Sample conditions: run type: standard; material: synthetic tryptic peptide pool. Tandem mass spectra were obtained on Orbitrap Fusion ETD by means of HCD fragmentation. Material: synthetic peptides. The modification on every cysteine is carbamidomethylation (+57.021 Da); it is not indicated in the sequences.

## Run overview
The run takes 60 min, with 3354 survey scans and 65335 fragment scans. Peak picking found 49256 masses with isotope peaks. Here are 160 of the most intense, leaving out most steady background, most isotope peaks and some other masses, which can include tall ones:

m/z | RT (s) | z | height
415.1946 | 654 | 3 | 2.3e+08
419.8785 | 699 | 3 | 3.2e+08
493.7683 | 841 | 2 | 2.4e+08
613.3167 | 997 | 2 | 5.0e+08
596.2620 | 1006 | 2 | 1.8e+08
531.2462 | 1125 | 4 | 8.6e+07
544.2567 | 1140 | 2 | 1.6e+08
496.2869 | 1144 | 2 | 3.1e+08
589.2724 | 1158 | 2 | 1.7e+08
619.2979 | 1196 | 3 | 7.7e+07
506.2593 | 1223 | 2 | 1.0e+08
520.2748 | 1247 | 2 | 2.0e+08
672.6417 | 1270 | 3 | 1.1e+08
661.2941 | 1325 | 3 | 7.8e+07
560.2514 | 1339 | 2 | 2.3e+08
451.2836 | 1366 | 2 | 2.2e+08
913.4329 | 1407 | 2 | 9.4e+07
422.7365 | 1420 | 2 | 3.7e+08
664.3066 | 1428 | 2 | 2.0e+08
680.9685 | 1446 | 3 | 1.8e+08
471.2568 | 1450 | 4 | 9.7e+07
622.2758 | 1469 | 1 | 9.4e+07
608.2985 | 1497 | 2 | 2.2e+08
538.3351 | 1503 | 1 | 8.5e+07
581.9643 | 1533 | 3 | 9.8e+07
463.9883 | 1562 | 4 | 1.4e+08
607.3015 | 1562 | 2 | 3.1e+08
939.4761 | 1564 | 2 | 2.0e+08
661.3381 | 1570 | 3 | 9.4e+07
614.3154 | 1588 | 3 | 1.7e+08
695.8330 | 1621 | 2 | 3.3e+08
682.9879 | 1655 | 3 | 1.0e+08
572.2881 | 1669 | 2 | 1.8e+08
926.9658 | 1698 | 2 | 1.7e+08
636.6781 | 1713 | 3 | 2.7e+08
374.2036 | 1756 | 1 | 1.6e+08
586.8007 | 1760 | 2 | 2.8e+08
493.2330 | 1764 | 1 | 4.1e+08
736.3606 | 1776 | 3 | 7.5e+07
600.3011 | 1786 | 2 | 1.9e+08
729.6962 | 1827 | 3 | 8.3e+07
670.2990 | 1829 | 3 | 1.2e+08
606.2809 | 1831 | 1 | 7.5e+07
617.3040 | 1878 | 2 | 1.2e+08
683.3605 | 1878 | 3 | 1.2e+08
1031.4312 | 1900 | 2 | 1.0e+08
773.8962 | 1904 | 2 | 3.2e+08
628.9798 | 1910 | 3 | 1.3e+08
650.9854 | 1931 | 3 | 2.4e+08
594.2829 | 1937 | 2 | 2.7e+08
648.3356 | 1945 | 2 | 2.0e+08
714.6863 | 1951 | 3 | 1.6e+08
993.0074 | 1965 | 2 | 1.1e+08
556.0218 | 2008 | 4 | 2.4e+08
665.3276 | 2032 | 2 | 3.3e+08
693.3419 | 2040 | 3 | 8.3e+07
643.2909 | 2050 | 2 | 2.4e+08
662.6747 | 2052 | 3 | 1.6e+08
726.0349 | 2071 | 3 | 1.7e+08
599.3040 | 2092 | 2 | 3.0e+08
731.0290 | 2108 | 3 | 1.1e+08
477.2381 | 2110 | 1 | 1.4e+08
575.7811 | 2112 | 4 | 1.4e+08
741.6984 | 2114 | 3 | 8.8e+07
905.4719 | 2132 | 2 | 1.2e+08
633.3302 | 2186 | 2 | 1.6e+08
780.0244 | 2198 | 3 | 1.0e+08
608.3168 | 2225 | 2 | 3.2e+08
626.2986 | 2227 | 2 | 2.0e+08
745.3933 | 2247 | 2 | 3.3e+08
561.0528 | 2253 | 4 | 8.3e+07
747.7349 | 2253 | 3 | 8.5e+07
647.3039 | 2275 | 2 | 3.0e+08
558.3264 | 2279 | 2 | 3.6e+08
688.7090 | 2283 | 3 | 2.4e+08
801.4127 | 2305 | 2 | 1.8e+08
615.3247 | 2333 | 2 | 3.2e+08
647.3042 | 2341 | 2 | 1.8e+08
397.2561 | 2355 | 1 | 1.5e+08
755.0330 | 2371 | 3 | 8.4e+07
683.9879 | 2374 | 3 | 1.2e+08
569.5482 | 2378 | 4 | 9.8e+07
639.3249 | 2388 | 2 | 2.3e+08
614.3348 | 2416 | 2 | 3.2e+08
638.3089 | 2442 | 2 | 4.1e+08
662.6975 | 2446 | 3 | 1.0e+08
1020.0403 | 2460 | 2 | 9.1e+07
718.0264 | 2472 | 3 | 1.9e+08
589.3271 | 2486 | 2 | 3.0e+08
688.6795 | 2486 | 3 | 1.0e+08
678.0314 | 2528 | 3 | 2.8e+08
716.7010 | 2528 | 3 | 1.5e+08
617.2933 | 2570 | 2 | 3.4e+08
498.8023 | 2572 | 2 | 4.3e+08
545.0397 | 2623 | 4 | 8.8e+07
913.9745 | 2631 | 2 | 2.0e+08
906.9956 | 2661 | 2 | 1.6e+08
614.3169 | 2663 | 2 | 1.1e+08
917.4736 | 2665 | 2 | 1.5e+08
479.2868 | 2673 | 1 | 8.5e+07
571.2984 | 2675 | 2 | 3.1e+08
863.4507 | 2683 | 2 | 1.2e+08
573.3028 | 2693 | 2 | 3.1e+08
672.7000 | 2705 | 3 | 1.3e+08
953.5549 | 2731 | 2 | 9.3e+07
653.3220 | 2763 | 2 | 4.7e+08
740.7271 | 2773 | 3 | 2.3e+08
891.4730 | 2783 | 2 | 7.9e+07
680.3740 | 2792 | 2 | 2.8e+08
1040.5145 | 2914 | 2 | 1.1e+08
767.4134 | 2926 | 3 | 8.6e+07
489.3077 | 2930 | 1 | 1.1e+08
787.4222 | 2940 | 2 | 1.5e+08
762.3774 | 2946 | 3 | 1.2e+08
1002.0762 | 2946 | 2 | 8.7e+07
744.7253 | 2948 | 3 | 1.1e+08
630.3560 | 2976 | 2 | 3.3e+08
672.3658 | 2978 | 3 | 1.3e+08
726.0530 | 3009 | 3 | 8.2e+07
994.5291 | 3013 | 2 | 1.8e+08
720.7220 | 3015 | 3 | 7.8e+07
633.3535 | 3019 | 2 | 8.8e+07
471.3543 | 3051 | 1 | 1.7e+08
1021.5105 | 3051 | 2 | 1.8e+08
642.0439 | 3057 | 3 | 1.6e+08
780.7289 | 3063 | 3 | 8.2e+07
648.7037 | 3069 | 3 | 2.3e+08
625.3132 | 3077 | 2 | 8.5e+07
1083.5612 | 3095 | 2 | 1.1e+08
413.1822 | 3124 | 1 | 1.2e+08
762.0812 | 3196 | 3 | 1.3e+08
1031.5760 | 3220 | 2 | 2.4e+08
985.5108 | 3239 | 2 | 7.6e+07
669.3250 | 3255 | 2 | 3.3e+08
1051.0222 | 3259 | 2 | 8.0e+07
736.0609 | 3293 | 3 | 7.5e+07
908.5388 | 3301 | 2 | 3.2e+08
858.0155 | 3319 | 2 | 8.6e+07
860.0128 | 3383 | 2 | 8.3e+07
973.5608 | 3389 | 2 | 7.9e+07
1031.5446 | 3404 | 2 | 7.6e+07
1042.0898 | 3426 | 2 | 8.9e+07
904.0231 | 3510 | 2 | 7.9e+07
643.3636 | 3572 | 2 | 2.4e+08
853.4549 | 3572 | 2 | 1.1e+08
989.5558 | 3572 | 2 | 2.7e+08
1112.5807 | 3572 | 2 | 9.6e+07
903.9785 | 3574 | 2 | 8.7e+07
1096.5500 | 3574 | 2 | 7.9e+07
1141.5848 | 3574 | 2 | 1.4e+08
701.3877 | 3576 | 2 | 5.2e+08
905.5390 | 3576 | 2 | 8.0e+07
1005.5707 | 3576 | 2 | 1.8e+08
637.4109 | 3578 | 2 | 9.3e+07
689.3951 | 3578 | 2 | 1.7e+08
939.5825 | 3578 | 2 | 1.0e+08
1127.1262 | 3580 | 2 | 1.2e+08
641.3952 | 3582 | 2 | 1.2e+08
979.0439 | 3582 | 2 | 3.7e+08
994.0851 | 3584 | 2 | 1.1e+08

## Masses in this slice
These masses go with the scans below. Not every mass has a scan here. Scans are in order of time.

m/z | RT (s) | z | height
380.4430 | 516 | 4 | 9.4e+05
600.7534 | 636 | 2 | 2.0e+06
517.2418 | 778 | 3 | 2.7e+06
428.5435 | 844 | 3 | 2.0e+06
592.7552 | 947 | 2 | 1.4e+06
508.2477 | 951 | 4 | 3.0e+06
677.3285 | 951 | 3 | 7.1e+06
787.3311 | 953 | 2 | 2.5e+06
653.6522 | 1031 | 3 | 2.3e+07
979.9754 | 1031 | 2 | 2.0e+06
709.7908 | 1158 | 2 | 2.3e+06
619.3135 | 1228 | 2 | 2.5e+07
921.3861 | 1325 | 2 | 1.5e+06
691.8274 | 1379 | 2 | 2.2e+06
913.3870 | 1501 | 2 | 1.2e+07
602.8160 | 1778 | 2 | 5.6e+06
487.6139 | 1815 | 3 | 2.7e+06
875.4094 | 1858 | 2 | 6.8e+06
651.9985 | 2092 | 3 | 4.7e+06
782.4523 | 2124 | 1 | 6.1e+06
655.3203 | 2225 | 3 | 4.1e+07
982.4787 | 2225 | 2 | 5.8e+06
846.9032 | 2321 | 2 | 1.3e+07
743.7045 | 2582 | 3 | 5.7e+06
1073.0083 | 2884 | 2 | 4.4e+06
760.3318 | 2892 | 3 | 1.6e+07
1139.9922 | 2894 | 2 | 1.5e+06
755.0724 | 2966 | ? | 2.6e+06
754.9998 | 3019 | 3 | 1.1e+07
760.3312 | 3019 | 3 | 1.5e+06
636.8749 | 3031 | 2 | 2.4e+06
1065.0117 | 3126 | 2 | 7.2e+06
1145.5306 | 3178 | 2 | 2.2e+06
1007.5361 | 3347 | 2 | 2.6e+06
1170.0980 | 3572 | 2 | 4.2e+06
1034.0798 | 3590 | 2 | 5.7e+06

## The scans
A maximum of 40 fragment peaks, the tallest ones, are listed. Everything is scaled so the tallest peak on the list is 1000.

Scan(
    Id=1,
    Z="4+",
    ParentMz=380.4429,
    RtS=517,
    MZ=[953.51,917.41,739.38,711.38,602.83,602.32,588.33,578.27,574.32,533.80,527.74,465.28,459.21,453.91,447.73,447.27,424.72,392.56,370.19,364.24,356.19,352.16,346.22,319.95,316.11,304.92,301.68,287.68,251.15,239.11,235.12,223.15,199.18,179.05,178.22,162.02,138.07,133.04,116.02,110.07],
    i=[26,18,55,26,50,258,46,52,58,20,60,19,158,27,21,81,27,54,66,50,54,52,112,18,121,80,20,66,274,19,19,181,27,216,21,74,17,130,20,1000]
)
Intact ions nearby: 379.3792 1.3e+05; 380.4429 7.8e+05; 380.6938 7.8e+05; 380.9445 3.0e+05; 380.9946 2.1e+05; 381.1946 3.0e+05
Putative IDs: {"HLLTHGGPRPHHC": "almost certain, 99%"}
Labelled peaks:
mz,ion
110.07,imm(H)
133.04,imm(C(cam))
179.05,y1
223.15,a2
235.12,int PH
239.11,int TH
251.15,b2
301.68,b5++
316.11,y2
346.22,b3-H2O
352.16,y9+++
356.19,b10+++
364.24,b3
447.27,b4-H2O
459.21,y8++
465.28,b4
527.74,y9++
533.80,b10++
578.27,y10++
917.41,y8

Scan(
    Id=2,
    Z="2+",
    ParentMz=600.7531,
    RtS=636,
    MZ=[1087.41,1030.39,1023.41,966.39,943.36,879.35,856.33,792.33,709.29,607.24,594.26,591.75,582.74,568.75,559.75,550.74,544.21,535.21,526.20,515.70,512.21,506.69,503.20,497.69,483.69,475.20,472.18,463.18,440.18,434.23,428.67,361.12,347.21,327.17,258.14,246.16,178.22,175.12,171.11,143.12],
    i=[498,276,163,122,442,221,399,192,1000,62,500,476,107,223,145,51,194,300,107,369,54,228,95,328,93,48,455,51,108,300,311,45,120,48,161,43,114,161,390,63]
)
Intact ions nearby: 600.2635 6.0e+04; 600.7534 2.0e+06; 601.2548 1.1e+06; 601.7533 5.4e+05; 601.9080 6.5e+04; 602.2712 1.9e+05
Putative IDs: {"LGSSM(ox)DCSTAR": "almost certain, 99%"}
Labelled peaks:
mz,ion
143.12,a2
171.11,b2
175.12,y1
246.16,y2
258.14,b3
327.17,b4-H2O
347.21,y3
428.67,y7++
434.23,y4
440.18,y8-CH4SO++
463.18,y8-H2O++
472.18,y8++
483.69,y9-CH4SO++
506.69,y9-H2O++
512.21,y10-CH4SO++
515.70,y9++
535.21,y10-H2O++
544.21,y10++
568.75,prec-CH4SO++
591.75,prec-H2O++
594.26,y5
607.24,b6
709.29,y6
792.33,y7-CH4SO
856.33,y7
879.35,y8-CH4SO
943.36,y8
966.39,y9-CH4SO
1023.41,y10-CH4SO
1030.39,y9
1087.41,y10

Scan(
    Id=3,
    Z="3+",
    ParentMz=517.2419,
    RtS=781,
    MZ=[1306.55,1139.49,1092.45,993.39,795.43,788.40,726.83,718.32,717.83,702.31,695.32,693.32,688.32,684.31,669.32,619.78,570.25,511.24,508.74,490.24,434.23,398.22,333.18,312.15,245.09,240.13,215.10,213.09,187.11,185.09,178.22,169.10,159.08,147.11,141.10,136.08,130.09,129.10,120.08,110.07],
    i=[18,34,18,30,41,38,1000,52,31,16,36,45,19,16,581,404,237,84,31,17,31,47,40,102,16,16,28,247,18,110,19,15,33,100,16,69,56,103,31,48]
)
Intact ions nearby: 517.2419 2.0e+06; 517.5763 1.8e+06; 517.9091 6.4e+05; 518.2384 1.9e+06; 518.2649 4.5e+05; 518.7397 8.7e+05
Putative IDs: {"PDVVCQRTCTGEK": "almost certain, 99%"}
Labelled peaks:
mz,ion
129.10,y1-H2O
130.09,y1-NH3
147.11,y1
159.08,int TG
185.09,a2
187.11,int DV-CO
213.09,b2
215.10,int DV
312.15,b3
333.18,y3
434.23,y4
490.24,y8++
511.24,prec-H2O+++
570.25,y9++
619.78,y10++
669.32,y11++
702.31,b12++
717.83,y12-H2O++
718.32,y12-NH3++
726.83,y12++
1139.49,y9

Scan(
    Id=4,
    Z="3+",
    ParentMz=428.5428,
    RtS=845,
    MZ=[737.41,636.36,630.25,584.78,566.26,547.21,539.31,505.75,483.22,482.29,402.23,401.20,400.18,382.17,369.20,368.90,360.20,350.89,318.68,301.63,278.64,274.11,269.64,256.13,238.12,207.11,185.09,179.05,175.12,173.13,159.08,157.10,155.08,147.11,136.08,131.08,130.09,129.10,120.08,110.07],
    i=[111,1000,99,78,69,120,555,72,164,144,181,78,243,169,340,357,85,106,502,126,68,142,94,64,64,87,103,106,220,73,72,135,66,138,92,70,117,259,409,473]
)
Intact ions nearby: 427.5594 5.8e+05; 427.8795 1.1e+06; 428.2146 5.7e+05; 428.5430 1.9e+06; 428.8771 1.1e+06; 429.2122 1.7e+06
Putative IDs: unassigned

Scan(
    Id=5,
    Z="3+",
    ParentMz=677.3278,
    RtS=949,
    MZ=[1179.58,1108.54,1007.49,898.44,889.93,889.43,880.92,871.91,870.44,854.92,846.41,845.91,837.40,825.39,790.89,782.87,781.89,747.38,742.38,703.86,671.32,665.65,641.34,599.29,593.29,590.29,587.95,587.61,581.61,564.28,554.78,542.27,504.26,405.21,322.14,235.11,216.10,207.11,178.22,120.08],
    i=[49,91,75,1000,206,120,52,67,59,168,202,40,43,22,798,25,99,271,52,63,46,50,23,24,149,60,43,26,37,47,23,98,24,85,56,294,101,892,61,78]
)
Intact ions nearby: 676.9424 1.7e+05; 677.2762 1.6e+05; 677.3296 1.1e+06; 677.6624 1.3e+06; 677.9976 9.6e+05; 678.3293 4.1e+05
Putative IDs: {"SFSQSSNLATHQTVHSGNK": "almost certain, 99%"}
Labelled peaks:
mz,ion
120.08,imm(F)
207.11,a2
216.10,int SQ
235.11,b2
322.14,b3
405.21,y4
504.26,y9++
542.27,y5
554.78,y10++
590.29,y11++
599.29,y17+++
641.34,y6
671.32,prec-H2O+++
703.86,y13++
742.38,y7
747.38,y14++
781.89,y15-H2O++
790.89,y15++
845.91,y16-H2O++
846.41,y16-NH3++
854.92,y16++
870.44,y8
889.43,y17-H2O++
889.93,y17-NH3++
898.44,y17++
1007.49,y9
1108.54,y10
1179.58,y11

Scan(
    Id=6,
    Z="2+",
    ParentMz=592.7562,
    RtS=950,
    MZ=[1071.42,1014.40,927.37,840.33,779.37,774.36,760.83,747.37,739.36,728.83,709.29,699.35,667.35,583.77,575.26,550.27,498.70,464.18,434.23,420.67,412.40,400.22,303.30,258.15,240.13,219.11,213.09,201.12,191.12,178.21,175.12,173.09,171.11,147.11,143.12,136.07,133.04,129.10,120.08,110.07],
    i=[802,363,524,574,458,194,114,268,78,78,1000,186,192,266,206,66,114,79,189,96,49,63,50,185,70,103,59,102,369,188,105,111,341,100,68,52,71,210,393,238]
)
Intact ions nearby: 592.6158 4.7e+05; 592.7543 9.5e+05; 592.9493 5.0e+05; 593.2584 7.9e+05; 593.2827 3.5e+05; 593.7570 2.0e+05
Relative to scan 2, this peptide measures about 15.99 Da lighter. Recurring here: scan 2's b2, b3, y1, y4 and y6. Shifted by that mass, divided by the ion's charge: that scan's y7 to 840.33, y7++ to 420.67, y8 to 927.37, y8++ to 464.18, y9 to 1014.40.
Putative IDs: {"LGSSMDCSTAR": "almost certain, 99%"}
Labelled peaks:
mz,ion
133.04,imm(C(cam))
143.12,a2
171.11,b2
173.09,int TA
175.12,y1
240.13,b3-H2O
258.15,b3
420.67,y7++
434.23,y4
464.18,y8++
498.70,y9-H2O++
709.29,y6
840.33,y7
927.37,y8
1014.40,y9
1071.42,y10

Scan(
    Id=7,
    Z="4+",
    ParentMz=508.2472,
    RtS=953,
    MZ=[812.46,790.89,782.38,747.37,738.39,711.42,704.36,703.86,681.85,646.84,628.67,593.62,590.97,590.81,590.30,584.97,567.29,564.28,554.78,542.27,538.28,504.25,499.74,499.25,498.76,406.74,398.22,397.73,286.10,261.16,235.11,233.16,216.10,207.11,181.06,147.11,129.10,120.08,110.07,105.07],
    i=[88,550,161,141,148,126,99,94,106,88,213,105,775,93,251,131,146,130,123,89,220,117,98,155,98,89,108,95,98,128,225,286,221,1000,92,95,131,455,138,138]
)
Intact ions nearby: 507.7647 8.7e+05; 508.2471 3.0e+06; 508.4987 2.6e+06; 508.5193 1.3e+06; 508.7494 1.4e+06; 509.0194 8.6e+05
The same neutral mass as scan 5, in a different charge state and at about the same time. The peaks in common include scan 5's b2, y5, y9++, y10++, y11++, y13++, y14++ and y15++.
Putative IDs: {"SFSQSSNLATHQTVHSGNK": "almost certain, 99%"}
Labelled peaks:
mz,ion
110.07,imm(H)
120.08,imm(F)
129.10,y1-H2O
147.11,y1
207.11,a2
216.10,int SQ
235.11,b2
261.16,y2
504.25,y9++
542.27,y5
554.78,y10++
590.30,y11++
646.84,y12++
703.86,y13++
704.36,y13++ 13C
747.37,y14++
782.38,y15-NH3++
790.89,y15++

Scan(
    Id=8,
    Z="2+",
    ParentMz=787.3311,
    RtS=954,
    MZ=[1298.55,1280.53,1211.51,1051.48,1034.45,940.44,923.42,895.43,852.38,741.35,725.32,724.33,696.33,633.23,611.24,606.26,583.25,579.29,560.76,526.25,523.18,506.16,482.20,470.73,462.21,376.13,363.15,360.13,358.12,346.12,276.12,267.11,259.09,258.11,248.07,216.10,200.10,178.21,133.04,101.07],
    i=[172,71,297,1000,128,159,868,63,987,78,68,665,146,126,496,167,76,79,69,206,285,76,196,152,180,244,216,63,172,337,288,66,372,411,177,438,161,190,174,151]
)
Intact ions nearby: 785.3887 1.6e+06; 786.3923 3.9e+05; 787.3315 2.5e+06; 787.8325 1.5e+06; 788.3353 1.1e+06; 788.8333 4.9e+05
Putative IDs: {"SGEAHELQAQCSQE": "almost certain, 99%"}
Labelled peaks:
mz,ion
101.07,imm(Q)
133.04,imm(C(cam))
200.10,int QA
216.10,int SQ
248.07,int CS
258.11,y2-H2O
259.09,y2-NH3
267.11,int HE
276.12,y2
346.12,y3-NH3
358.12,int QCS-H2O
360.13,int AQC
363.15,y3
376.13,int QCS
462.21,b9++
482.20,b5
506.16,y4-NH3
523.18,y4
526.25,b10++
583.25,a6
606.26,b11++
611.24,b6
633.23,y5-H2O
696.33,a7
724.33,b7
725.32,b7 13C
852.38,b8
895.43,a9
923.42,b9
1034.45,b10-NH3
1051.48,b10
1211.51,b11
1280.53,b12-H2O
1298.55,b12

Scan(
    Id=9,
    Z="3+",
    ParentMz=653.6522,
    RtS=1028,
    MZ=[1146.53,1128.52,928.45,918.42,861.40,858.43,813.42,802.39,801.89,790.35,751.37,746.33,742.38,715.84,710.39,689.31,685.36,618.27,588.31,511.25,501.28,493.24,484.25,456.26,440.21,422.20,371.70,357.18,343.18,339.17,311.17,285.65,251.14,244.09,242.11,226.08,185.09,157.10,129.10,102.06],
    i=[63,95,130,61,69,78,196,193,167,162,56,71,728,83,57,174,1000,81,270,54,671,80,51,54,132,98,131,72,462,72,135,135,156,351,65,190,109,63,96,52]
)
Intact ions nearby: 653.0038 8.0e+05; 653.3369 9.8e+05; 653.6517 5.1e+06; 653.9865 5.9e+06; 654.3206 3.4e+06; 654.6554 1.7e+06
Putative IDs: {"ENITAKASSEDAGPSPQTR": "almost certain, 99%"}
Labelled peaks:
mz,ion
102.06,a1
157.10,int PS-CO
185.09,int PS
226.08,b2-H2O
242.11,int GPS
244.09,b2
251.14,y4++
285.65,y5-H2O++
339.17,b3-H2O
343.18,y6++
357.18,b3
371.70,y7++
440.21,b4-H2O
484.25,y4-NH3
501.28,y4
511.25,b5-H2O
588.31,y5
685.36,y6
710.39,b7-H2O
715.84,y14++
742.38,y7
751.37,y15++
801.89,y16++
802.39,y16++ 13C
813.42,y8
858.43,y17++
928.45,y9
1128.52,b11-H2O
1146.53,b11

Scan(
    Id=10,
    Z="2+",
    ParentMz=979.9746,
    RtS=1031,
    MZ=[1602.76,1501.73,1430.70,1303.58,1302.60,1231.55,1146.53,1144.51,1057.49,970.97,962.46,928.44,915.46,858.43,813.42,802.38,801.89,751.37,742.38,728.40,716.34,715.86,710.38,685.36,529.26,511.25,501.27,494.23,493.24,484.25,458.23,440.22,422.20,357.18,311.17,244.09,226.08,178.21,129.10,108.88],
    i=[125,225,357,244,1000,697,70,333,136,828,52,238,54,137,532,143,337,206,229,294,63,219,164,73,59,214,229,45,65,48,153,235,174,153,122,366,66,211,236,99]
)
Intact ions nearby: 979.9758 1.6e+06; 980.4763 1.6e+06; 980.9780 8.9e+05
The same neutral mass as scan 9, at another charge and at about the same time. The peaks in common include scan 9's y6, y7, y8, y9, y14++, y15++, y16++ and y17++.
Putative IDs: {"ENITAKASSEDAGPSPQTR": "almost certain, 99%"}
Labelled peaks:
mz,ion
226.08,b2-H2O
244.09,b2
357.18,b3
440.22,b4-H2O
458.23,b4
484.25,y4-NH3
501.27,y4
511.25,b5-H2O
529.26,b5
685.36,y6
710.38,b7-H2O
715.86,y14++
728.40,b7
742.38,y7
751.37,y15++
801.89,y16++
802.38,y16++ 13C
813.42,y8
858.43,y17++
915.46,y18++
928.44,y9
970.97,prec-H2O++
1057.49,y10
1144.51,y11
1146.53,b11
1231.55,y12
1302.60,y13
1303.58,y13 13C
1430.70,y14
1501.73,y15
1602.76,y16

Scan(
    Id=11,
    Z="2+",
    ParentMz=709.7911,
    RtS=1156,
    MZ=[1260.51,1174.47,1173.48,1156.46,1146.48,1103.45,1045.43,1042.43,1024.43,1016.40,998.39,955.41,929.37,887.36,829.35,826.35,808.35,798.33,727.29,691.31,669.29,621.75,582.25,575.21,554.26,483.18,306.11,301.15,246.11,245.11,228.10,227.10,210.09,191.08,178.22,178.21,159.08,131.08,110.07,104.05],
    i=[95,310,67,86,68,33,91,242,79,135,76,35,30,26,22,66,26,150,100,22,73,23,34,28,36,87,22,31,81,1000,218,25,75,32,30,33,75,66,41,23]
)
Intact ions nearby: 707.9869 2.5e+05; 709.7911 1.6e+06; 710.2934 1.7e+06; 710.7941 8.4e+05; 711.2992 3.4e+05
Putative IDs: {"ASSMSEVHTDEPE": "almost certain, 99%"}
Labelled peaks:
mz,ion
104.05,imm(M)
110.07,imm(H)
131.08,a2
159.08,b2
227.10,y2-H2O
228.10,b3-H2O
245.11,y2
246.11,b3
306.11,int SSM
483.18,int HTDE
575.21,b6-H2O
621.75,y11-H2O++
727.29,y6
808.35,y7-H2O
826.35,y7
829.35,b8
955.41,y8
1024.43,y9-H2O
1042.43,y9
1045.43,b10
1146.48,a11
1156.46,b11-H2O
1173.48,y10
1174.47,b11
1260.51,y11

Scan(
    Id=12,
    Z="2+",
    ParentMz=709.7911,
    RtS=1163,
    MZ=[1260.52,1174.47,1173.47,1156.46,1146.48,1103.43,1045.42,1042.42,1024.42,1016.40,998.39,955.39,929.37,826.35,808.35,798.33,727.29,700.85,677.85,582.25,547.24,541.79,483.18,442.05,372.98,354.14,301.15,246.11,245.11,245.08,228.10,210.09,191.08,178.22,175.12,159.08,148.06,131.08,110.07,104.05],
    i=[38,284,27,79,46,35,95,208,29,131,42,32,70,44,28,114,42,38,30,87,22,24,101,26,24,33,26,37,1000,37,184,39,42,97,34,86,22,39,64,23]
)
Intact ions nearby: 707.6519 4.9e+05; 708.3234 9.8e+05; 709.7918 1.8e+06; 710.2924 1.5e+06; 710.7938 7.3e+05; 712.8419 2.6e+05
The same precursor as scan 11 and at about the same time. Shared peaks include that scan's b11, y2, y6, y7, y8, y9, y10 and y11.
Putative IDs: {"ASSMSEVHTDEPE": "almost certain, 99%"}
Labelled peaks:
mz,ion
104.05,imm(M)
110.07,imm(H)
131.08,a2
148.06,y1
159.08,b2
228.10,b3-H2O
245.11,y2
246.11,b3
354.14,int HTD
483.18,int HTDE
727.29,y6
808.35,y7-H2O
826.35,y7
955.39,y8
1024.42,y9-H2O
1042.42,y9
1045.42,b10
1146.48,a11
1156.46,b11-H2O
1173.47,y10
1174.47,b11
1260.52,y11

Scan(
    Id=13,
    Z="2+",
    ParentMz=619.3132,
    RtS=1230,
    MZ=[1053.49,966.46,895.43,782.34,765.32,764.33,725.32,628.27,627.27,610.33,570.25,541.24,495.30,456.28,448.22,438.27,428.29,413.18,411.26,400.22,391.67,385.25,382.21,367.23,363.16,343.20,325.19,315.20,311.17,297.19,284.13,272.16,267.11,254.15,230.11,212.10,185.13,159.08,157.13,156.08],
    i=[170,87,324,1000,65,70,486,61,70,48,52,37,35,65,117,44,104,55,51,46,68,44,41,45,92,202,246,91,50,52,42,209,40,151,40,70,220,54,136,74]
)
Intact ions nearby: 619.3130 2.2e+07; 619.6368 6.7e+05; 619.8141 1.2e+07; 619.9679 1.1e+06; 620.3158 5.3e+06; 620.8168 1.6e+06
Putative IDs: {"LASALGPSQEQH": "almost certain, 99%"}
Labelled peaks:
mz,ion
156.08,y1
157.13,a2
159.08,int AS
185.13,b2
212.10,int ASA-H2O
230.11,int ASA
254.15,b3-H2O
267.11,y2-NH3
272.16,b3
284.13,y2
315.20,a4
325.19,b4-H2O
343.20,b4
363.16,y6++
391.67,y7++
413.18,y3
428.29,a5
438.27,b5-H2O
448.22,y8++
456.28,b5
495.30,b6-H2O
541.24,y4
570.25,int PSQEQ
628.27,y5
725.32,y6
764.33,y7-H2O
765.32,y7-NH3
782.34,y7
895.43,y8
966.46,y9
1053.49,y10

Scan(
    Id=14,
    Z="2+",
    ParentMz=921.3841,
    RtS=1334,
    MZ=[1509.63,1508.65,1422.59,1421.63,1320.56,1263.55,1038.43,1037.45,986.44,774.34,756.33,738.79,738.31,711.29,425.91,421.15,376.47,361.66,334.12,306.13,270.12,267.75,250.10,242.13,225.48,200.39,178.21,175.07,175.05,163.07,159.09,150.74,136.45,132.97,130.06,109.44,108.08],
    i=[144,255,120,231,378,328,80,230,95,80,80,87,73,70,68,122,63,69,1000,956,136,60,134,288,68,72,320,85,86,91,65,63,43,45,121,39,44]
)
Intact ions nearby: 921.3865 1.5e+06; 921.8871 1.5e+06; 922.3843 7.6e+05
Putative IDs: {"M(ox)WSTGPEARDGDSSVSSG": "highly likely, 85%", "something else": "less likely, 15%"}
Labelled peaks:
mz,ion
159.09,imm(W)
163.07,y2
175.07,int SS
250.10,y3
270.12,b2-CH4SO
306.13,a2
334.12,b2
421.15,b3
738.31,b14-H2O++
738.79,b14-NH3++
1037.45,y11
1263.55,y13
1320.56,y14
1421.63,y15
1508.65,y16

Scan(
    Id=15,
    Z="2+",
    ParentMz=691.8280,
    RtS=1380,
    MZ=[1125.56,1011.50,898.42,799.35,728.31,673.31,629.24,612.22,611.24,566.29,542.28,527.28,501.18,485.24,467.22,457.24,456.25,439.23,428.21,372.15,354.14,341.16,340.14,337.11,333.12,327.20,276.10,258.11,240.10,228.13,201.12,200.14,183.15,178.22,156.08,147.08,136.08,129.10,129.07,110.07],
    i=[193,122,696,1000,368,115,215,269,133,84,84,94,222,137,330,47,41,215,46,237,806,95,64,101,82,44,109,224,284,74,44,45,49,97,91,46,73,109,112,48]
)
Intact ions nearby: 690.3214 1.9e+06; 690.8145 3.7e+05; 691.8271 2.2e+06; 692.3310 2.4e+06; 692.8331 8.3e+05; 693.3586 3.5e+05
Putative IDs: {"EQNLVAVQCQGH": "almost certain, 99%"}
Labelled peaks:
mz,ion
110.07,imm(H)
156.08,y1
200.14,int NL-CO
228.13,int NL
240.10,b2-H2O
258.11,b2
327.20,int NLV
341.16,y3
354.14,b3-H2O
372.15,b3
457.24,a4
467.22,b4-H2O
485.24,b4
501.18,y4
566.29,b5-H2O
612.22,y5-NH3
629.24,y5
728.31,y6
799.35,y7
898.42,y8
1011.50,y9
1125.56,y10

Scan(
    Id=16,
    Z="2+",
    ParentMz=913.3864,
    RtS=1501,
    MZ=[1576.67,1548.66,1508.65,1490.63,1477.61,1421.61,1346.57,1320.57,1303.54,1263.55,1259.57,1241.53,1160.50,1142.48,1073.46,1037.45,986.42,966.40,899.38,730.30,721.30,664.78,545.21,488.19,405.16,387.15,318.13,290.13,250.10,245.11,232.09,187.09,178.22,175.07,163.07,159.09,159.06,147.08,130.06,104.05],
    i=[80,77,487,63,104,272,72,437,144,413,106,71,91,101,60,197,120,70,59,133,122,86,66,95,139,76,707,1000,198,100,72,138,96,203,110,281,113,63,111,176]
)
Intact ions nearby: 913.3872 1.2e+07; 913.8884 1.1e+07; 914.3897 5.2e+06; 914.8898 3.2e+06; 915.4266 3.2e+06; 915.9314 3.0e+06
Compared with scan 14, the neutral mass is about 16.00 Da lighter. The peaks in common include scan 14's y2, y3, y11, y13, y14, y15 and y16. Shifted by that mass: that scan's b2 to 318.13, b3 to 405.16.
Putative IDs: {"MWSTGPEARDGDSSVSSG": "almost certain, 99%"}
Labelled peaks:
mz,ion
104.05,imm(M)
147.08,int SS-CO
159.09,imm(W)
163.07,y2
175.07,int SS
232.09,y3-H2O
250.10,y3
290.13,a2
318.13,b2
387.15,b3-H2O
405.16,b3
488.19,b4-H2O
545.21,b5-H2O
730.30,b14-H2O++
966.40,y10
1037.45,y11
1263.55,y13
1303.54,b12
1320.57,y14
1421.61,y15
1477.61,b14
1490.63,y16-H2O
1508.65,y16
1548.66,a15
1576.67,b15

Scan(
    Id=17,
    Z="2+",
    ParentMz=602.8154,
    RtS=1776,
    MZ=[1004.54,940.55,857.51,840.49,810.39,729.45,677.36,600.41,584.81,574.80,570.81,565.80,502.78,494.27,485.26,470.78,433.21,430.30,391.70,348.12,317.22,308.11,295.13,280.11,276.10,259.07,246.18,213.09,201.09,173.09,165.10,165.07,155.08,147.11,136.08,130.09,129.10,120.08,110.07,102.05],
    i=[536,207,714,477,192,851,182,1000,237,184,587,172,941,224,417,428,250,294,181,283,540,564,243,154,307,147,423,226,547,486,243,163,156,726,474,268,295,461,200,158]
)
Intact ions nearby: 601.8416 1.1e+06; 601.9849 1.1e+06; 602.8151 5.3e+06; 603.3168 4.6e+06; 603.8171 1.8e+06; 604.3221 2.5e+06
Putative IDs: {"AEM(ox)QEGLLAVK": "almost certain, 99%"}
Labelled peaks:
mz,ion
102.05,imm(E)
129.10,y1-H2O
130.09,y1-NH3
147.11,y1
173.09,a2
201.09,b2
246.18,y2
276.10,int M(ox)Q
317.22,y3
348.12,b3
430.30,y4
470.78,y9-CH4SO++
494.27,y9-NH3++
502.78,y9++
570.81,prec-CH4SO++
600.41,y6
729.45,y7
840.49,y8-NH3
857.51,y8
940.55,y9-CH4SO
1004.54,y9

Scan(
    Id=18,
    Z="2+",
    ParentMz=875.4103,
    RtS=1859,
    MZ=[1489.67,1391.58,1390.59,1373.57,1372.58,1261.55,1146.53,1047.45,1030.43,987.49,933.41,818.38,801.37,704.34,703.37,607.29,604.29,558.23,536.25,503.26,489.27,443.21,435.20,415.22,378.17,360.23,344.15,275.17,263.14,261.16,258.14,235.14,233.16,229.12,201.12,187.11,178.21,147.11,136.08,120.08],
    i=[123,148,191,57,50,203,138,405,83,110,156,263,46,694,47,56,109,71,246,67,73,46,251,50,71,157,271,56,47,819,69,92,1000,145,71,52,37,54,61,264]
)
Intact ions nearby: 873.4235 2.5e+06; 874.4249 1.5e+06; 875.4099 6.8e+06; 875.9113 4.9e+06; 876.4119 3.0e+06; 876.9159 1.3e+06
Putative IDs: {"FIVEDVNDNPATCQK": "almost certain, 99%"}
Labelled peaks:
mz,ion
120.08,imm(F)
147.11,y1
201.12,int VE-CO
229.12,int VE
233.16,a2
258.14,y2-NH3
261.16,b2
275.17,y2
344.15,int VED
360.23,b3
435.20,y3
443.21,int VEDV
489.27,b4
536.25,y4
558.23,int PATCQ
604.29,b5
607.29,y5
703.37,b6
704.34,y6
801.37,y7-NH3
818.38,y7
933.41,y8
1030.43,y9-NH3
1047.45,y9
1146.53,y10
1261.55,y11
1372.58,y12-H2O
1373.57,y12-NH3
1390.59,y12
1391.58,y12 13C
1489.67,y13

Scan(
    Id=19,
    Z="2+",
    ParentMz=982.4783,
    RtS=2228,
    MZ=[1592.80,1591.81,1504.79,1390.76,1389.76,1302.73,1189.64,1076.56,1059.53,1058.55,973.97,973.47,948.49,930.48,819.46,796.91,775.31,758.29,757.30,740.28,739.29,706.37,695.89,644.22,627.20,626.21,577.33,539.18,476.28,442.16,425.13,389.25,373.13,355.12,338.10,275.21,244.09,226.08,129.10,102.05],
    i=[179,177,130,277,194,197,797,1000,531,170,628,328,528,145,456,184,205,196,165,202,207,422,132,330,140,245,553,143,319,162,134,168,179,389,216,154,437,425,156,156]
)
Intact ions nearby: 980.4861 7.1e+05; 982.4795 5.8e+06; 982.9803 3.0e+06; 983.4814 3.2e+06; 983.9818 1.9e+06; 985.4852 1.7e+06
Putative IDs: {"ENESDSLIQELETSNKK": "almost certain, 99%"}
Labelled peaks:
mz,ion
102.05,a1
129.10,y1-H2O
226.08,b2-H2O
244.09,b2
275.21,y2
355.12,b3-H2O
373.13,b3
389.25,y3
442.16,b4-H2O
476.28,y4
577.33,y5
644.22,b6-H2O
706.37,y6
757.30,b7-H2O
758.29,b7-NH3
775.31,b7
819.46,y7
930.48,y8-H2O
948.49,y8
973.47,prec-H2O++
973.97,prec-NH3++
1058.55,y9-H2O
1059.53,y9-NH3
1076.56,y9
1189.64,y10
1302.73,y11
1389.76,y12
1390.76,y12 13C
1504.79,y13
1591.81,y14
1592.80,y14 13C

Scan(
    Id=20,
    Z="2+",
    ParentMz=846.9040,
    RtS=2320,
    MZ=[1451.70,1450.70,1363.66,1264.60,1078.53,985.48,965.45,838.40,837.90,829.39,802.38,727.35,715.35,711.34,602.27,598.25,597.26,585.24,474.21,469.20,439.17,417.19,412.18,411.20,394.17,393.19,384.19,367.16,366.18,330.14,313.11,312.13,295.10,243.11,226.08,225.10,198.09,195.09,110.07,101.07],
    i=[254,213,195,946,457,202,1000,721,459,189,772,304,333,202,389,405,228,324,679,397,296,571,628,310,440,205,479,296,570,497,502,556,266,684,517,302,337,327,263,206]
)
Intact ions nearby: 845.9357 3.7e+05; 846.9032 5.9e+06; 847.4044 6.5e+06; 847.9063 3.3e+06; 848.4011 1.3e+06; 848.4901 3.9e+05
Putative IDs: {"QNSVGEIYSLQGHGFG": "almost certain, 99%"}
Labelled peaks:
mz,ion
101.07,a1
110.07,imm(H)
195.09,int GH
225.10,b2-H2O
226.08,b2-NH3
243.11,b2
312.13,b3-H2O
313.11,b3-NH3
330.14,b3
393.19,y8-NH3++
411.20,b4-H2O
412.18,b4-NH3
417.19,y4
469.20,b5-NH3
474.21,y5
585.24,y6-NH3
597.26,b6-H2O
598.25,b6-NH3
602.27,y6
711.34,b7-NH3
715.35,y7
802.38,y8
837.90,prec-H2O++
838.40,prec-H2O++ 13C
965.45,y9
1078.53,y10
1264.60,y12
1363.66,y13
1450.70,y14
1451.70,y14 13C

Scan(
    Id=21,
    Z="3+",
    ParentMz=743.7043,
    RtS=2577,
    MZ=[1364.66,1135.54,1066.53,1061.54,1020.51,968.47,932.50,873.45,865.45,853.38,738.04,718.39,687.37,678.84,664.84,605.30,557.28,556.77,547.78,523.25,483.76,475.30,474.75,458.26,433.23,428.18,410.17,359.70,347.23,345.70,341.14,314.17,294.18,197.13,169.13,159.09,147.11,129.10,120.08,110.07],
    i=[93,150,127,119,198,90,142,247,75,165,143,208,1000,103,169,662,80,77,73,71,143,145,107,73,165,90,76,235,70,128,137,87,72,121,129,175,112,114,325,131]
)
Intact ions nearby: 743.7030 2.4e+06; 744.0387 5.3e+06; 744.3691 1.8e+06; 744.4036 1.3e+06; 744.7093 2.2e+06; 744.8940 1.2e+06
Putative IDs: {"PPVISSHFTQDFWPDQSIK": "almost certain, 99%"}
Labelled peaks:
mz,ion
110.07,imm(H)
120.08,imm(F)
129.10,y1-H2O
147.11,y1
159.09,imm(W)
169.13,int PV-CO
197.13,int PV
294.18,b3
341.14,int PDQ
347.23,y3
359.70,b7++
428.18,int PDQS
433.23,b8++
458.26,y4-NH3
474.75,b9-H2O++
475.30,y4
483.76,b9++
547.78,b10++
605.30,b11++
678.84,b12++
687.37,y6
718.39,b7
738.04,prec-NH3+++
865.45,b8
873.45,y7
968.47,y16++
1020.51,y8
1066.53,y18++
1135.54,y9
1364.66,y11

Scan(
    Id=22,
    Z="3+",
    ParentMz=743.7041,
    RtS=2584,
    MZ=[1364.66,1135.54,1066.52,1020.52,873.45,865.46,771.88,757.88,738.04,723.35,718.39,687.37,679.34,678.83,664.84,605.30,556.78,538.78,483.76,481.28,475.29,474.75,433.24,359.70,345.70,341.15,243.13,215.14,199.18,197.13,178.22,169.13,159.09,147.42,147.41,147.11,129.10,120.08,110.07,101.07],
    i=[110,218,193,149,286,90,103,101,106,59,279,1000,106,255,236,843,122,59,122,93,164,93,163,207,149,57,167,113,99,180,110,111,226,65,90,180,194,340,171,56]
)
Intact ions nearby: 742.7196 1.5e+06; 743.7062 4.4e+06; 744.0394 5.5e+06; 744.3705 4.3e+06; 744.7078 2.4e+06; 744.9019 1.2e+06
The same precursor as scan 21 and at about the same time. Shared peaks include scan 21's y1, y4, y6, y7, y8, y9, y11 and y18++.
Putative IDs: {"PPVISSHFTQDFWPDQSIK": "almost certain, 99%"}
Labelled peaks:
mz,ion
101.07,imm(Q)
110.07,imm(H)
120.08,imm(F)
129.10,y1-H2O
147.11,y1
159.09,imm(W)
169.13,int PV-CO
197.13,int PV
341.15,int PDQ
359.70,b7++
433.24,b8++
474.75,b9-H2O++
475.29,y4
483.76,b9++
538.78,b10-H2O++
605.30,b11++
678.83,b12++
687.37,y6
718.39,b7
738.04,prec-NH3+++
771.88,b13++
865.46,b8
873.45,y7
1020.52,y8
1066.52,y18++
1135.54,y9
1364.66,y11

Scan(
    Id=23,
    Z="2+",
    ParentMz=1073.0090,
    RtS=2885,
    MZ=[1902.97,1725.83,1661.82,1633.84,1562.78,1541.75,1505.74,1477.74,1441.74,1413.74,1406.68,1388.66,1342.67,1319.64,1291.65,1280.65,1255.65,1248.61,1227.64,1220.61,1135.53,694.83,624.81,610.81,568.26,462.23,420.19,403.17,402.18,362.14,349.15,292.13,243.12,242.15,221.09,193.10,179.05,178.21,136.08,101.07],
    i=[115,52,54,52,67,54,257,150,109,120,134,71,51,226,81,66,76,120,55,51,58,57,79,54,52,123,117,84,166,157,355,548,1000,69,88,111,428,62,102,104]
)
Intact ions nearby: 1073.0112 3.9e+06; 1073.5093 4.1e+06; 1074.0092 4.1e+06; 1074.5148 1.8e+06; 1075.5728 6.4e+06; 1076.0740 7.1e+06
Putative IDs: {"DVM(ox)LENFRNLASVGYQLC": "almost certain, 99%"}
Labelled peaks:
mz,ion
101.07,imm(Q)
136.08,imm(Y)
179.05,y1
193.10,int GY-CO
221.09,int GY
242.15,int QL
292.13,y2
349.15,int GYQ
362.14,b3
402.18,y3-H2O
403.17,y3-NH3
420.19,y3
462.23,int GYQL
568.26,b9++
624.81,b10++
694.83,b12-H2O++
1135.53,b9
1220.61,a10
1248.61,b10
1255.65,b11-CH4SO
1280.65,y11
1291.65,a11
1319.64,b11
1342.67,b12-CH4SO
1388.66,b12-H2O
1406.68,b12
1441.74,b13-CH4SO
1477.74,a13
1505.74,b13
1541.75,y13
1562.78,b14
1661.82,b15-CH4SO
1725.83,b15
1902.97,b17-CH4SO

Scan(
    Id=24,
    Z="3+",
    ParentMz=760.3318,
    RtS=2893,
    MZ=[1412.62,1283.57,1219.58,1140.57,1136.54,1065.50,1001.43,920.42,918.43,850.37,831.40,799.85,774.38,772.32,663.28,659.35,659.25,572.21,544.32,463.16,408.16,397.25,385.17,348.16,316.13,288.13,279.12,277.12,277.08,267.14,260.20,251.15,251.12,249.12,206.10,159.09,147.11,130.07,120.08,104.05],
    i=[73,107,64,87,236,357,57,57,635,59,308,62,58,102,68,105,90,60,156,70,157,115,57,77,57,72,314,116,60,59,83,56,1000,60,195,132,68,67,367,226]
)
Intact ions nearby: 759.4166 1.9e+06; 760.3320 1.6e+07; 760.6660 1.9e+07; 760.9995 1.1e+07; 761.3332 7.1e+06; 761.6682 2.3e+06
Putative IDs: {"MFEATTWEM(ox)AFSGDDFHIK": "almost certain, 99%"}
Labelled peaks:
mz,ion
104.05,imm(M)
120.08,imm(F)
147.11,y1
159.09,imm(W)
249.12,int FE-CO
251.12,a2
251.15,int HI
260.20,y2
277.08,int EM(ox)
277.12,int FE
279.12,b2
288.13,int TW
316.13,int WE
348.16,int FEA
397.25,y3
408.16,b3
463.16,int WEM(ox)
544.32,y4
659.35,y5
663.28,b6-H2O
774.38,y6
799.85,y13++
831.40,y7
850.37,y14++
918.43,y8
1065.50,y9
1136.54,y10
1219.58,y11-CH4SO
1283.57,y11
1412.62,y12

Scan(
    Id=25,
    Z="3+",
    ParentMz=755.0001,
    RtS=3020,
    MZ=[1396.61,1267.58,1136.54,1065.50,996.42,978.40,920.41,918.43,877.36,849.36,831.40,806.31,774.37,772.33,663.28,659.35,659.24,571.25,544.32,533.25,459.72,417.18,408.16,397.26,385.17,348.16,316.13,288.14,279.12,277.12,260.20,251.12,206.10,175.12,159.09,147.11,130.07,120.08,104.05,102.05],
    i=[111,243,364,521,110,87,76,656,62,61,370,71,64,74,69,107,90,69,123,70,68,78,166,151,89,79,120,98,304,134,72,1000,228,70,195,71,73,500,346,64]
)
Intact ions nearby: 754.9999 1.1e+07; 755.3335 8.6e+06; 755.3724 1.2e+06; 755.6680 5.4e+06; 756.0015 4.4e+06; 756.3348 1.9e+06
Relative to scan 24, the neutral mass is about 16.00 Da lighter. Recurring here: that scan's y2, y3, y4, y5, y7, y8, y9 and y10. Shifted by that mass: that scan's y11 to 1267.58, y12 to 1396.61.
Putative IDs: {"MFEATTWEMAFSGDDFHIK": "almost certain, 99%"}
Labelled peaks:
mz,ion
102.05,imm(E)
104.05,imm(M)
120.08,imm(F)
147.11,y1
159.09,imm(W)
251.12,a2
260.20,y2
277.12,int FE
279.12,b2
288.14,int TW
316.13,int WE
348.16,int FEA
397.26,y3
408.16,b3
417.18,int TWE
459.72,y8++
533.25,y9++
544.32,y4
659.35,y5
663.28,b6-H2O
831.40,y7
849.36,b7-H2O
918.43,y8
978.40,b8-H2O
996.42,b8
1065.50,y9
1136.54,y10
1267.58,y11
1396.61,y12

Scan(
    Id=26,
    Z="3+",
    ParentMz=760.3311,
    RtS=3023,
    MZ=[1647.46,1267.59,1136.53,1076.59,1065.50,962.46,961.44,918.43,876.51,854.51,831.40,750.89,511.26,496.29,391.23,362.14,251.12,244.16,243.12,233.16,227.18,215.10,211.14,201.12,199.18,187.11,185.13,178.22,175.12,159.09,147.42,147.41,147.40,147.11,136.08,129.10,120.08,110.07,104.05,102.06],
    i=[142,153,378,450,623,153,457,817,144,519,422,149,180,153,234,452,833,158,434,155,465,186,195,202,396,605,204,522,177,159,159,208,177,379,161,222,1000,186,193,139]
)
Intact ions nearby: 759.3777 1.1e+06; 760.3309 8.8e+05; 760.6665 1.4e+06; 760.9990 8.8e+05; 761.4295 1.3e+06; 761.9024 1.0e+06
The same precursor as scan 24, but 2 min later. A modification may sit on another residue here, which would move the fragments between the two sites. The peaks in common include scan 24's y1, y7, y8, y9 and y10.
Putative IDs: {"M(ox)FEATTWEMAFSGDDFHIK": "more likely than not, 65%", "MFEATTWEM(ox)AFSGDDFHIK": "less likely, 20%"}
Positional isomers that this scan does not fully resolve.
Labelled peaks (best match):
mz,ion
102.06,imm(E)
104.05,imm(M)
110.07,imm(H)
120.08,imm(F)
129.10,y1-H2O
147.11,y1
159.09,imm(W)
831.40,y7
918.43,y8
1065.50,y9
1136.53,y10
1267.59,y11

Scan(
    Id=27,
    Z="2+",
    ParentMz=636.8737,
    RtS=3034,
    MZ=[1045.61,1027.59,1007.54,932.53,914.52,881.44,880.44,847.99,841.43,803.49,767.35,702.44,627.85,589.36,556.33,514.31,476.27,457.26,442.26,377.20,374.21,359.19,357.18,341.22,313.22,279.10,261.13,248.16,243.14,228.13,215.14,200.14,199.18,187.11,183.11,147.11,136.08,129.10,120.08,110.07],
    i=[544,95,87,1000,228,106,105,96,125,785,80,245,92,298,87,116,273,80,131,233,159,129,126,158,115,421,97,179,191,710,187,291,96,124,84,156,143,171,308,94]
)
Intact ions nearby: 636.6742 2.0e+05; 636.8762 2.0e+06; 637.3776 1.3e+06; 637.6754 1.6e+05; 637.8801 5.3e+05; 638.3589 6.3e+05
Putative IDs: {"GGILETILVETK": "almost certain, 99%"}
Labelled peaks:
mz,ion
129.10,y1-H2O
147.11,y1
200.14,a3
215.14,int TI
228.13,b3
243.14,int LE
248.16,y2
313.22,a4
341.22,b4
359.19,y3-H2O
377.20,y3
457.26,int ILET
476.27,y4
514.31,y9-H2O++
589.36,y5
702.44,y6
803.49,y7
914.52,y8-H2O
932.53,y8
1045.61,y9

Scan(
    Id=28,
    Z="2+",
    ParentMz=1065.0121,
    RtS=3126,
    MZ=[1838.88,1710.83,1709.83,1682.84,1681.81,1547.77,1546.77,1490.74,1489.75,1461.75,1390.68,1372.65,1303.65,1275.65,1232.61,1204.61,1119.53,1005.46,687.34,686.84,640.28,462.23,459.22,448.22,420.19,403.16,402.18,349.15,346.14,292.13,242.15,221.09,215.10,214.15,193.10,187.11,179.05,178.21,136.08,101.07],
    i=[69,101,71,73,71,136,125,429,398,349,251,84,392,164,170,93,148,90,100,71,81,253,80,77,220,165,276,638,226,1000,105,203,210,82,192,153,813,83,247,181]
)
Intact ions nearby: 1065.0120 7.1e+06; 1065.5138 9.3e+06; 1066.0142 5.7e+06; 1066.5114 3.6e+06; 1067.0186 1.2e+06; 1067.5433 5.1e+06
Relative to scan 23, the neutral mass is about 15.99 Da lighter. The peaks in common include scan 23's y1, y2 and y3. Moved by the same mass: scan 23's b3 to 346.14, b9 to 1119.53, b10 to 1232.61, b11 to 1303.65, b12 to 1390.68.
Putative IDs: {"DVMLENFRNLASVGYQLC": "almost certain, 99%"}
Labelled peaks:
mz,ion
101.07,imm(Q)
136.08,imm(Y)
179.05,y1
187.11,a2
193.10,int GY-CO
214.15,int QL-CO
215.10,b2
221.09,int GY
242.15,int QL
292.13,y2
346.14,b3
349.15,int GYQ
402.18,y3-H2O
403.16,y3-NH3
420.19,y3
448.22,int VGYQ
459.22,b4
462.23,int GYQL
640.28,y5
686.84,b12-H2O++
687.34,b12-H2O++ 13C
1119.53,b9
1204.61,a10
1232.61,b10
1275.65,a11
1303.65,b11
1372.65,b12-H2O
1390.68,b12
1461.75,a13
1489.75,b13
1490.74,b13 13C
1546.77,b14
1547.77,b14 13C
1709.83,b15
1710.83,b15 13C

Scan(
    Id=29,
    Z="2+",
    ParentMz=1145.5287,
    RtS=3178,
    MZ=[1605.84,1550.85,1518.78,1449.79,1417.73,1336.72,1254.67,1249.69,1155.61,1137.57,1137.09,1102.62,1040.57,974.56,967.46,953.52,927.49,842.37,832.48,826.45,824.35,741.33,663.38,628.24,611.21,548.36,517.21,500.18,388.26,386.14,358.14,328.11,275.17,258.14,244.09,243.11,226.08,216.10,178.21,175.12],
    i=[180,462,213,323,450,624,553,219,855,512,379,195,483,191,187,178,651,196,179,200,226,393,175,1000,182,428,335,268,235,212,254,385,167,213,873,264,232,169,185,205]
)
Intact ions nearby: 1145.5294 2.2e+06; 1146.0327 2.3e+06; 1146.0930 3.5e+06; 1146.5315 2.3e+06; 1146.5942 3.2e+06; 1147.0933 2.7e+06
Putative IDs: {"NENPDDSTYVDITYDFIIR": "almost certain, 99%"}
Labelled peaks:
mz,ion
175.12,y1
216.10,a2
226.08,b2-H2O
244.09,b2
328.11,int PDD
358.14,b3
548.36,y4
663.38,y5
826.45,y6
927.49,y7
1040.57,y8
1155.61,y9
1254.67,y10
1417.73,y11
1518.78,y12

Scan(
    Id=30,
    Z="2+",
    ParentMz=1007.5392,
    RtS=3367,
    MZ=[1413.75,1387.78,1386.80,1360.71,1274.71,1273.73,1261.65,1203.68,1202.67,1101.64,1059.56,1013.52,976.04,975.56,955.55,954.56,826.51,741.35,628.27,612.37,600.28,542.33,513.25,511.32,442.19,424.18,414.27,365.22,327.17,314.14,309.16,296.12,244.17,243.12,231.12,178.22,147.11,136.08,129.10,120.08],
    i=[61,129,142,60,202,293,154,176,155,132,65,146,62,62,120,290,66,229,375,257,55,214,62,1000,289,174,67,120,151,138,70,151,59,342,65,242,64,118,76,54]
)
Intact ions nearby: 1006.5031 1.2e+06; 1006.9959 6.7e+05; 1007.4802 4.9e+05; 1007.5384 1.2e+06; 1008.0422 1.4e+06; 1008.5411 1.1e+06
Putative IDs: {"DPTQWIATFGATITPPAVK": "almost certain, 99%"}
Labelled peaks:
mz,ion
120.08,imm(F)
129.10,y1-H2O
147.11,y1
296.12,b3-H2O
309.16,int PTQ-H2O
314.14,b3
327.17,int PTQ
365.22,int PPAV
414.27,y4
424.18,b4-H2O
442.19,b4
511.32,y5
513.25,int PTQW
600.28,a5
612.37,y6
628.27,b5
741.35,b6
826.51,y8
954.56,y10
955.55,y10 13C
1101.64,y11
1202.67,y12
1203.68,y12 13C
1273.73,y13
1274.71,y13 13C
1386.80,y14
1387.78,y14 13C

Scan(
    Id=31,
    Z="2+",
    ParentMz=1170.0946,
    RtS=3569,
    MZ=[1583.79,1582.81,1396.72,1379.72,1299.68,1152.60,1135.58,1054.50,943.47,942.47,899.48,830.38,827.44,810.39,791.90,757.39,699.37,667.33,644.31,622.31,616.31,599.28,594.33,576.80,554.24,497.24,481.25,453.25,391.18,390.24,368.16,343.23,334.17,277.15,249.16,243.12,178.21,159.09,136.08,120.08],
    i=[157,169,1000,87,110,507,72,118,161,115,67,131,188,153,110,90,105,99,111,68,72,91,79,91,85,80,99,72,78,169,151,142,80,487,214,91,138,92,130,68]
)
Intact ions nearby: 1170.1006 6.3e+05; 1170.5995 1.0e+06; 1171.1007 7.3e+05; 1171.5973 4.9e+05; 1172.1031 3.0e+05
Putative IDs: {"IYLYGFWPFPLDQNQNPVK": "almost certain, 99%"}
Labelled peaks:
mz,ion
120.08,imm(F)
136.08,imm(Y)
159.09,imm(W)
249.16,a2
277.15,b2
334.17,int LYG
343.23,y3
368.16,int YGF
390.24,b3
391.18,int GFW
481.25,int LYGF
497.24,int YLYG
554.24,int YGFW
576.80,y10++
699.37,y6
757.39,b6
791.90,y13++
810.39,y7-NH3
827.44,y7
942.47,y8
943.47,b7
1135.58,y10-NH3
1152.60,y10
1299.68,y11
1379.72,b11-H2O
1396.72,y12
1582.81,y13
1583.79,y13 13C

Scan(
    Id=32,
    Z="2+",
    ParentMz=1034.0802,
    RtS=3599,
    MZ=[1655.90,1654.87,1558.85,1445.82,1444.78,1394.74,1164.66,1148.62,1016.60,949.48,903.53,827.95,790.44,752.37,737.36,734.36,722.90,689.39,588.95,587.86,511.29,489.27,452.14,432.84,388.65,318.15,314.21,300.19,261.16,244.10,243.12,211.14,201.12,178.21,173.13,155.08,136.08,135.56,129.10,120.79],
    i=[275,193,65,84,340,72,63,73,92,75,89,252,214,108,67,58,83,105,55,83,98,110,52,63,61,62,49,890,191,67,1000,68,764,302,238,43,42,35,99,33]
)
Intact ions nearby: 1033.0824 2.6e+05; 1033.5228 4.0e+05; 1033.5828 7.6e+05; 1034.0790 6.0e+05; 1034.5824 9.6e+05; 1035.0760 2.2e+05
Putative IDs: {"TVVLPGYSSFLITSILDNK": "highly likely, 90%"}
Labelled peaks:
mz,ion
129.10,y1-H2O
136.08,imm(Y)
155.08,int PG
173.13,a2
201.12,b2
211.14,int LP
261.16,y2
300.19,b3
314.21,int SIL
318.15,int PGY
489.27,y4
689.39,y6
790.44,y7
827.95,y15++
903.53,y8
1016.60,y9
1164.66,b11
1654.87,y15
1655.90,y15 13C

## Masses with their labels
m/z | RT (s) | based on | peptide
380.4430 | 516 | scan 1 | HLLTHGGPRPHHC
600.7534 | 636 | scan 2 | LGSSM(ox)DCSTAR
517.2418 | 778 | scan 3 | PDVVCQRTCTGEK
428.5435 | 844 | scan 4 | not assigned
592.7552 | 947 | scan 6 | LGSSMDCSTAR
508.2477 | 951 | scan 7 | SFSQSSNLATHQTVHSGNK
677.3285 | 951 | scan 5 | SFSQSSNLATHQTVHSGNK
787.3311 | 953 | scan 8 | SGEAHELQAQCSQE
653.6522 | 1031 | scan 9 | ENITAKASSEDAGPSPQTR
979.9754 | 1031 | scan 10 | ENITAKASSEDAGPSPQTR
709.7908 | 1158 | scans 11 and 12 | ASSMSEVHTDEPE
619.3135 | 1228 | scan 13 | LASALGPSQEQH
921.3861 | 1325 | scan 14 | M(ox)WSTGPEARDGDSSVSSG
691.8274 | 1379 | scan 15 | EQNLVAVQCQGH
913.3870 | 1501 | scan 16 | MWSTGPEARDGDSSVSSG
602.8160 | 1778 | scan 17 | AEM(ox)QEGLLAVK
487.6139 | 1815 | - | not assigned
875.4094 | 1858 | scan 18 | FIVEDVNDNPATCQK
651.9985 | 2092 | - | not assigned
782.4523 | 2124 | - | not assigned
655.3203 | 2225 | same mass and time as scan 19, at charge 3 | ENESDSLIQELETSNKK
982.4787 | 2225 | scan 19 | ENESDSLIQELETSNKK
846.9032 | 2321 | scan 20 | QNSVGEIYSLQGHGFG
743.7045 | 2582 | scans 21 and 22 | PPVISSHFTQDFWPDQSIK
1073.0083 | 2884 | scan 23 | DVM(ox)LENFRNLASVGYQLC
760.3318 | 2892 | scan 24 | MFEATTWEM(ox)AFSGDDFHIK
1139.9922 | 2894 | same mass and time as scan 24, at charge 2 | MFEATTWEM(ox)AFSGDDFHIK
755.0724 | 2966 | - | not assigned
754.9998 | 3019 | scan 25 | MFEATTWEMAFSGDDFHIK
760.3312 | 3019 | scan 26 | M(ox)FEATTWEMAFSGDDFHIK (site uncertain)
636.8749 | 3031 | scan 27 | GGILETILVETK
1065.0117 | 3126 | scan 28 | DVMLENFRNLASVGYQLC
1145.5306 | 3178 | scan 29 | NENPDDSTYVDITYDFIIR
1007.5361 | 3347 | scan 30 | DPTQWIATFGATITPPAVK
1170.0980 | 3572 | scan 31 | IYLYGFWPFPLDQNQNPVK
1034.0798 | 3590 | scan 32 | TVVLPGYSSFLITSILDNK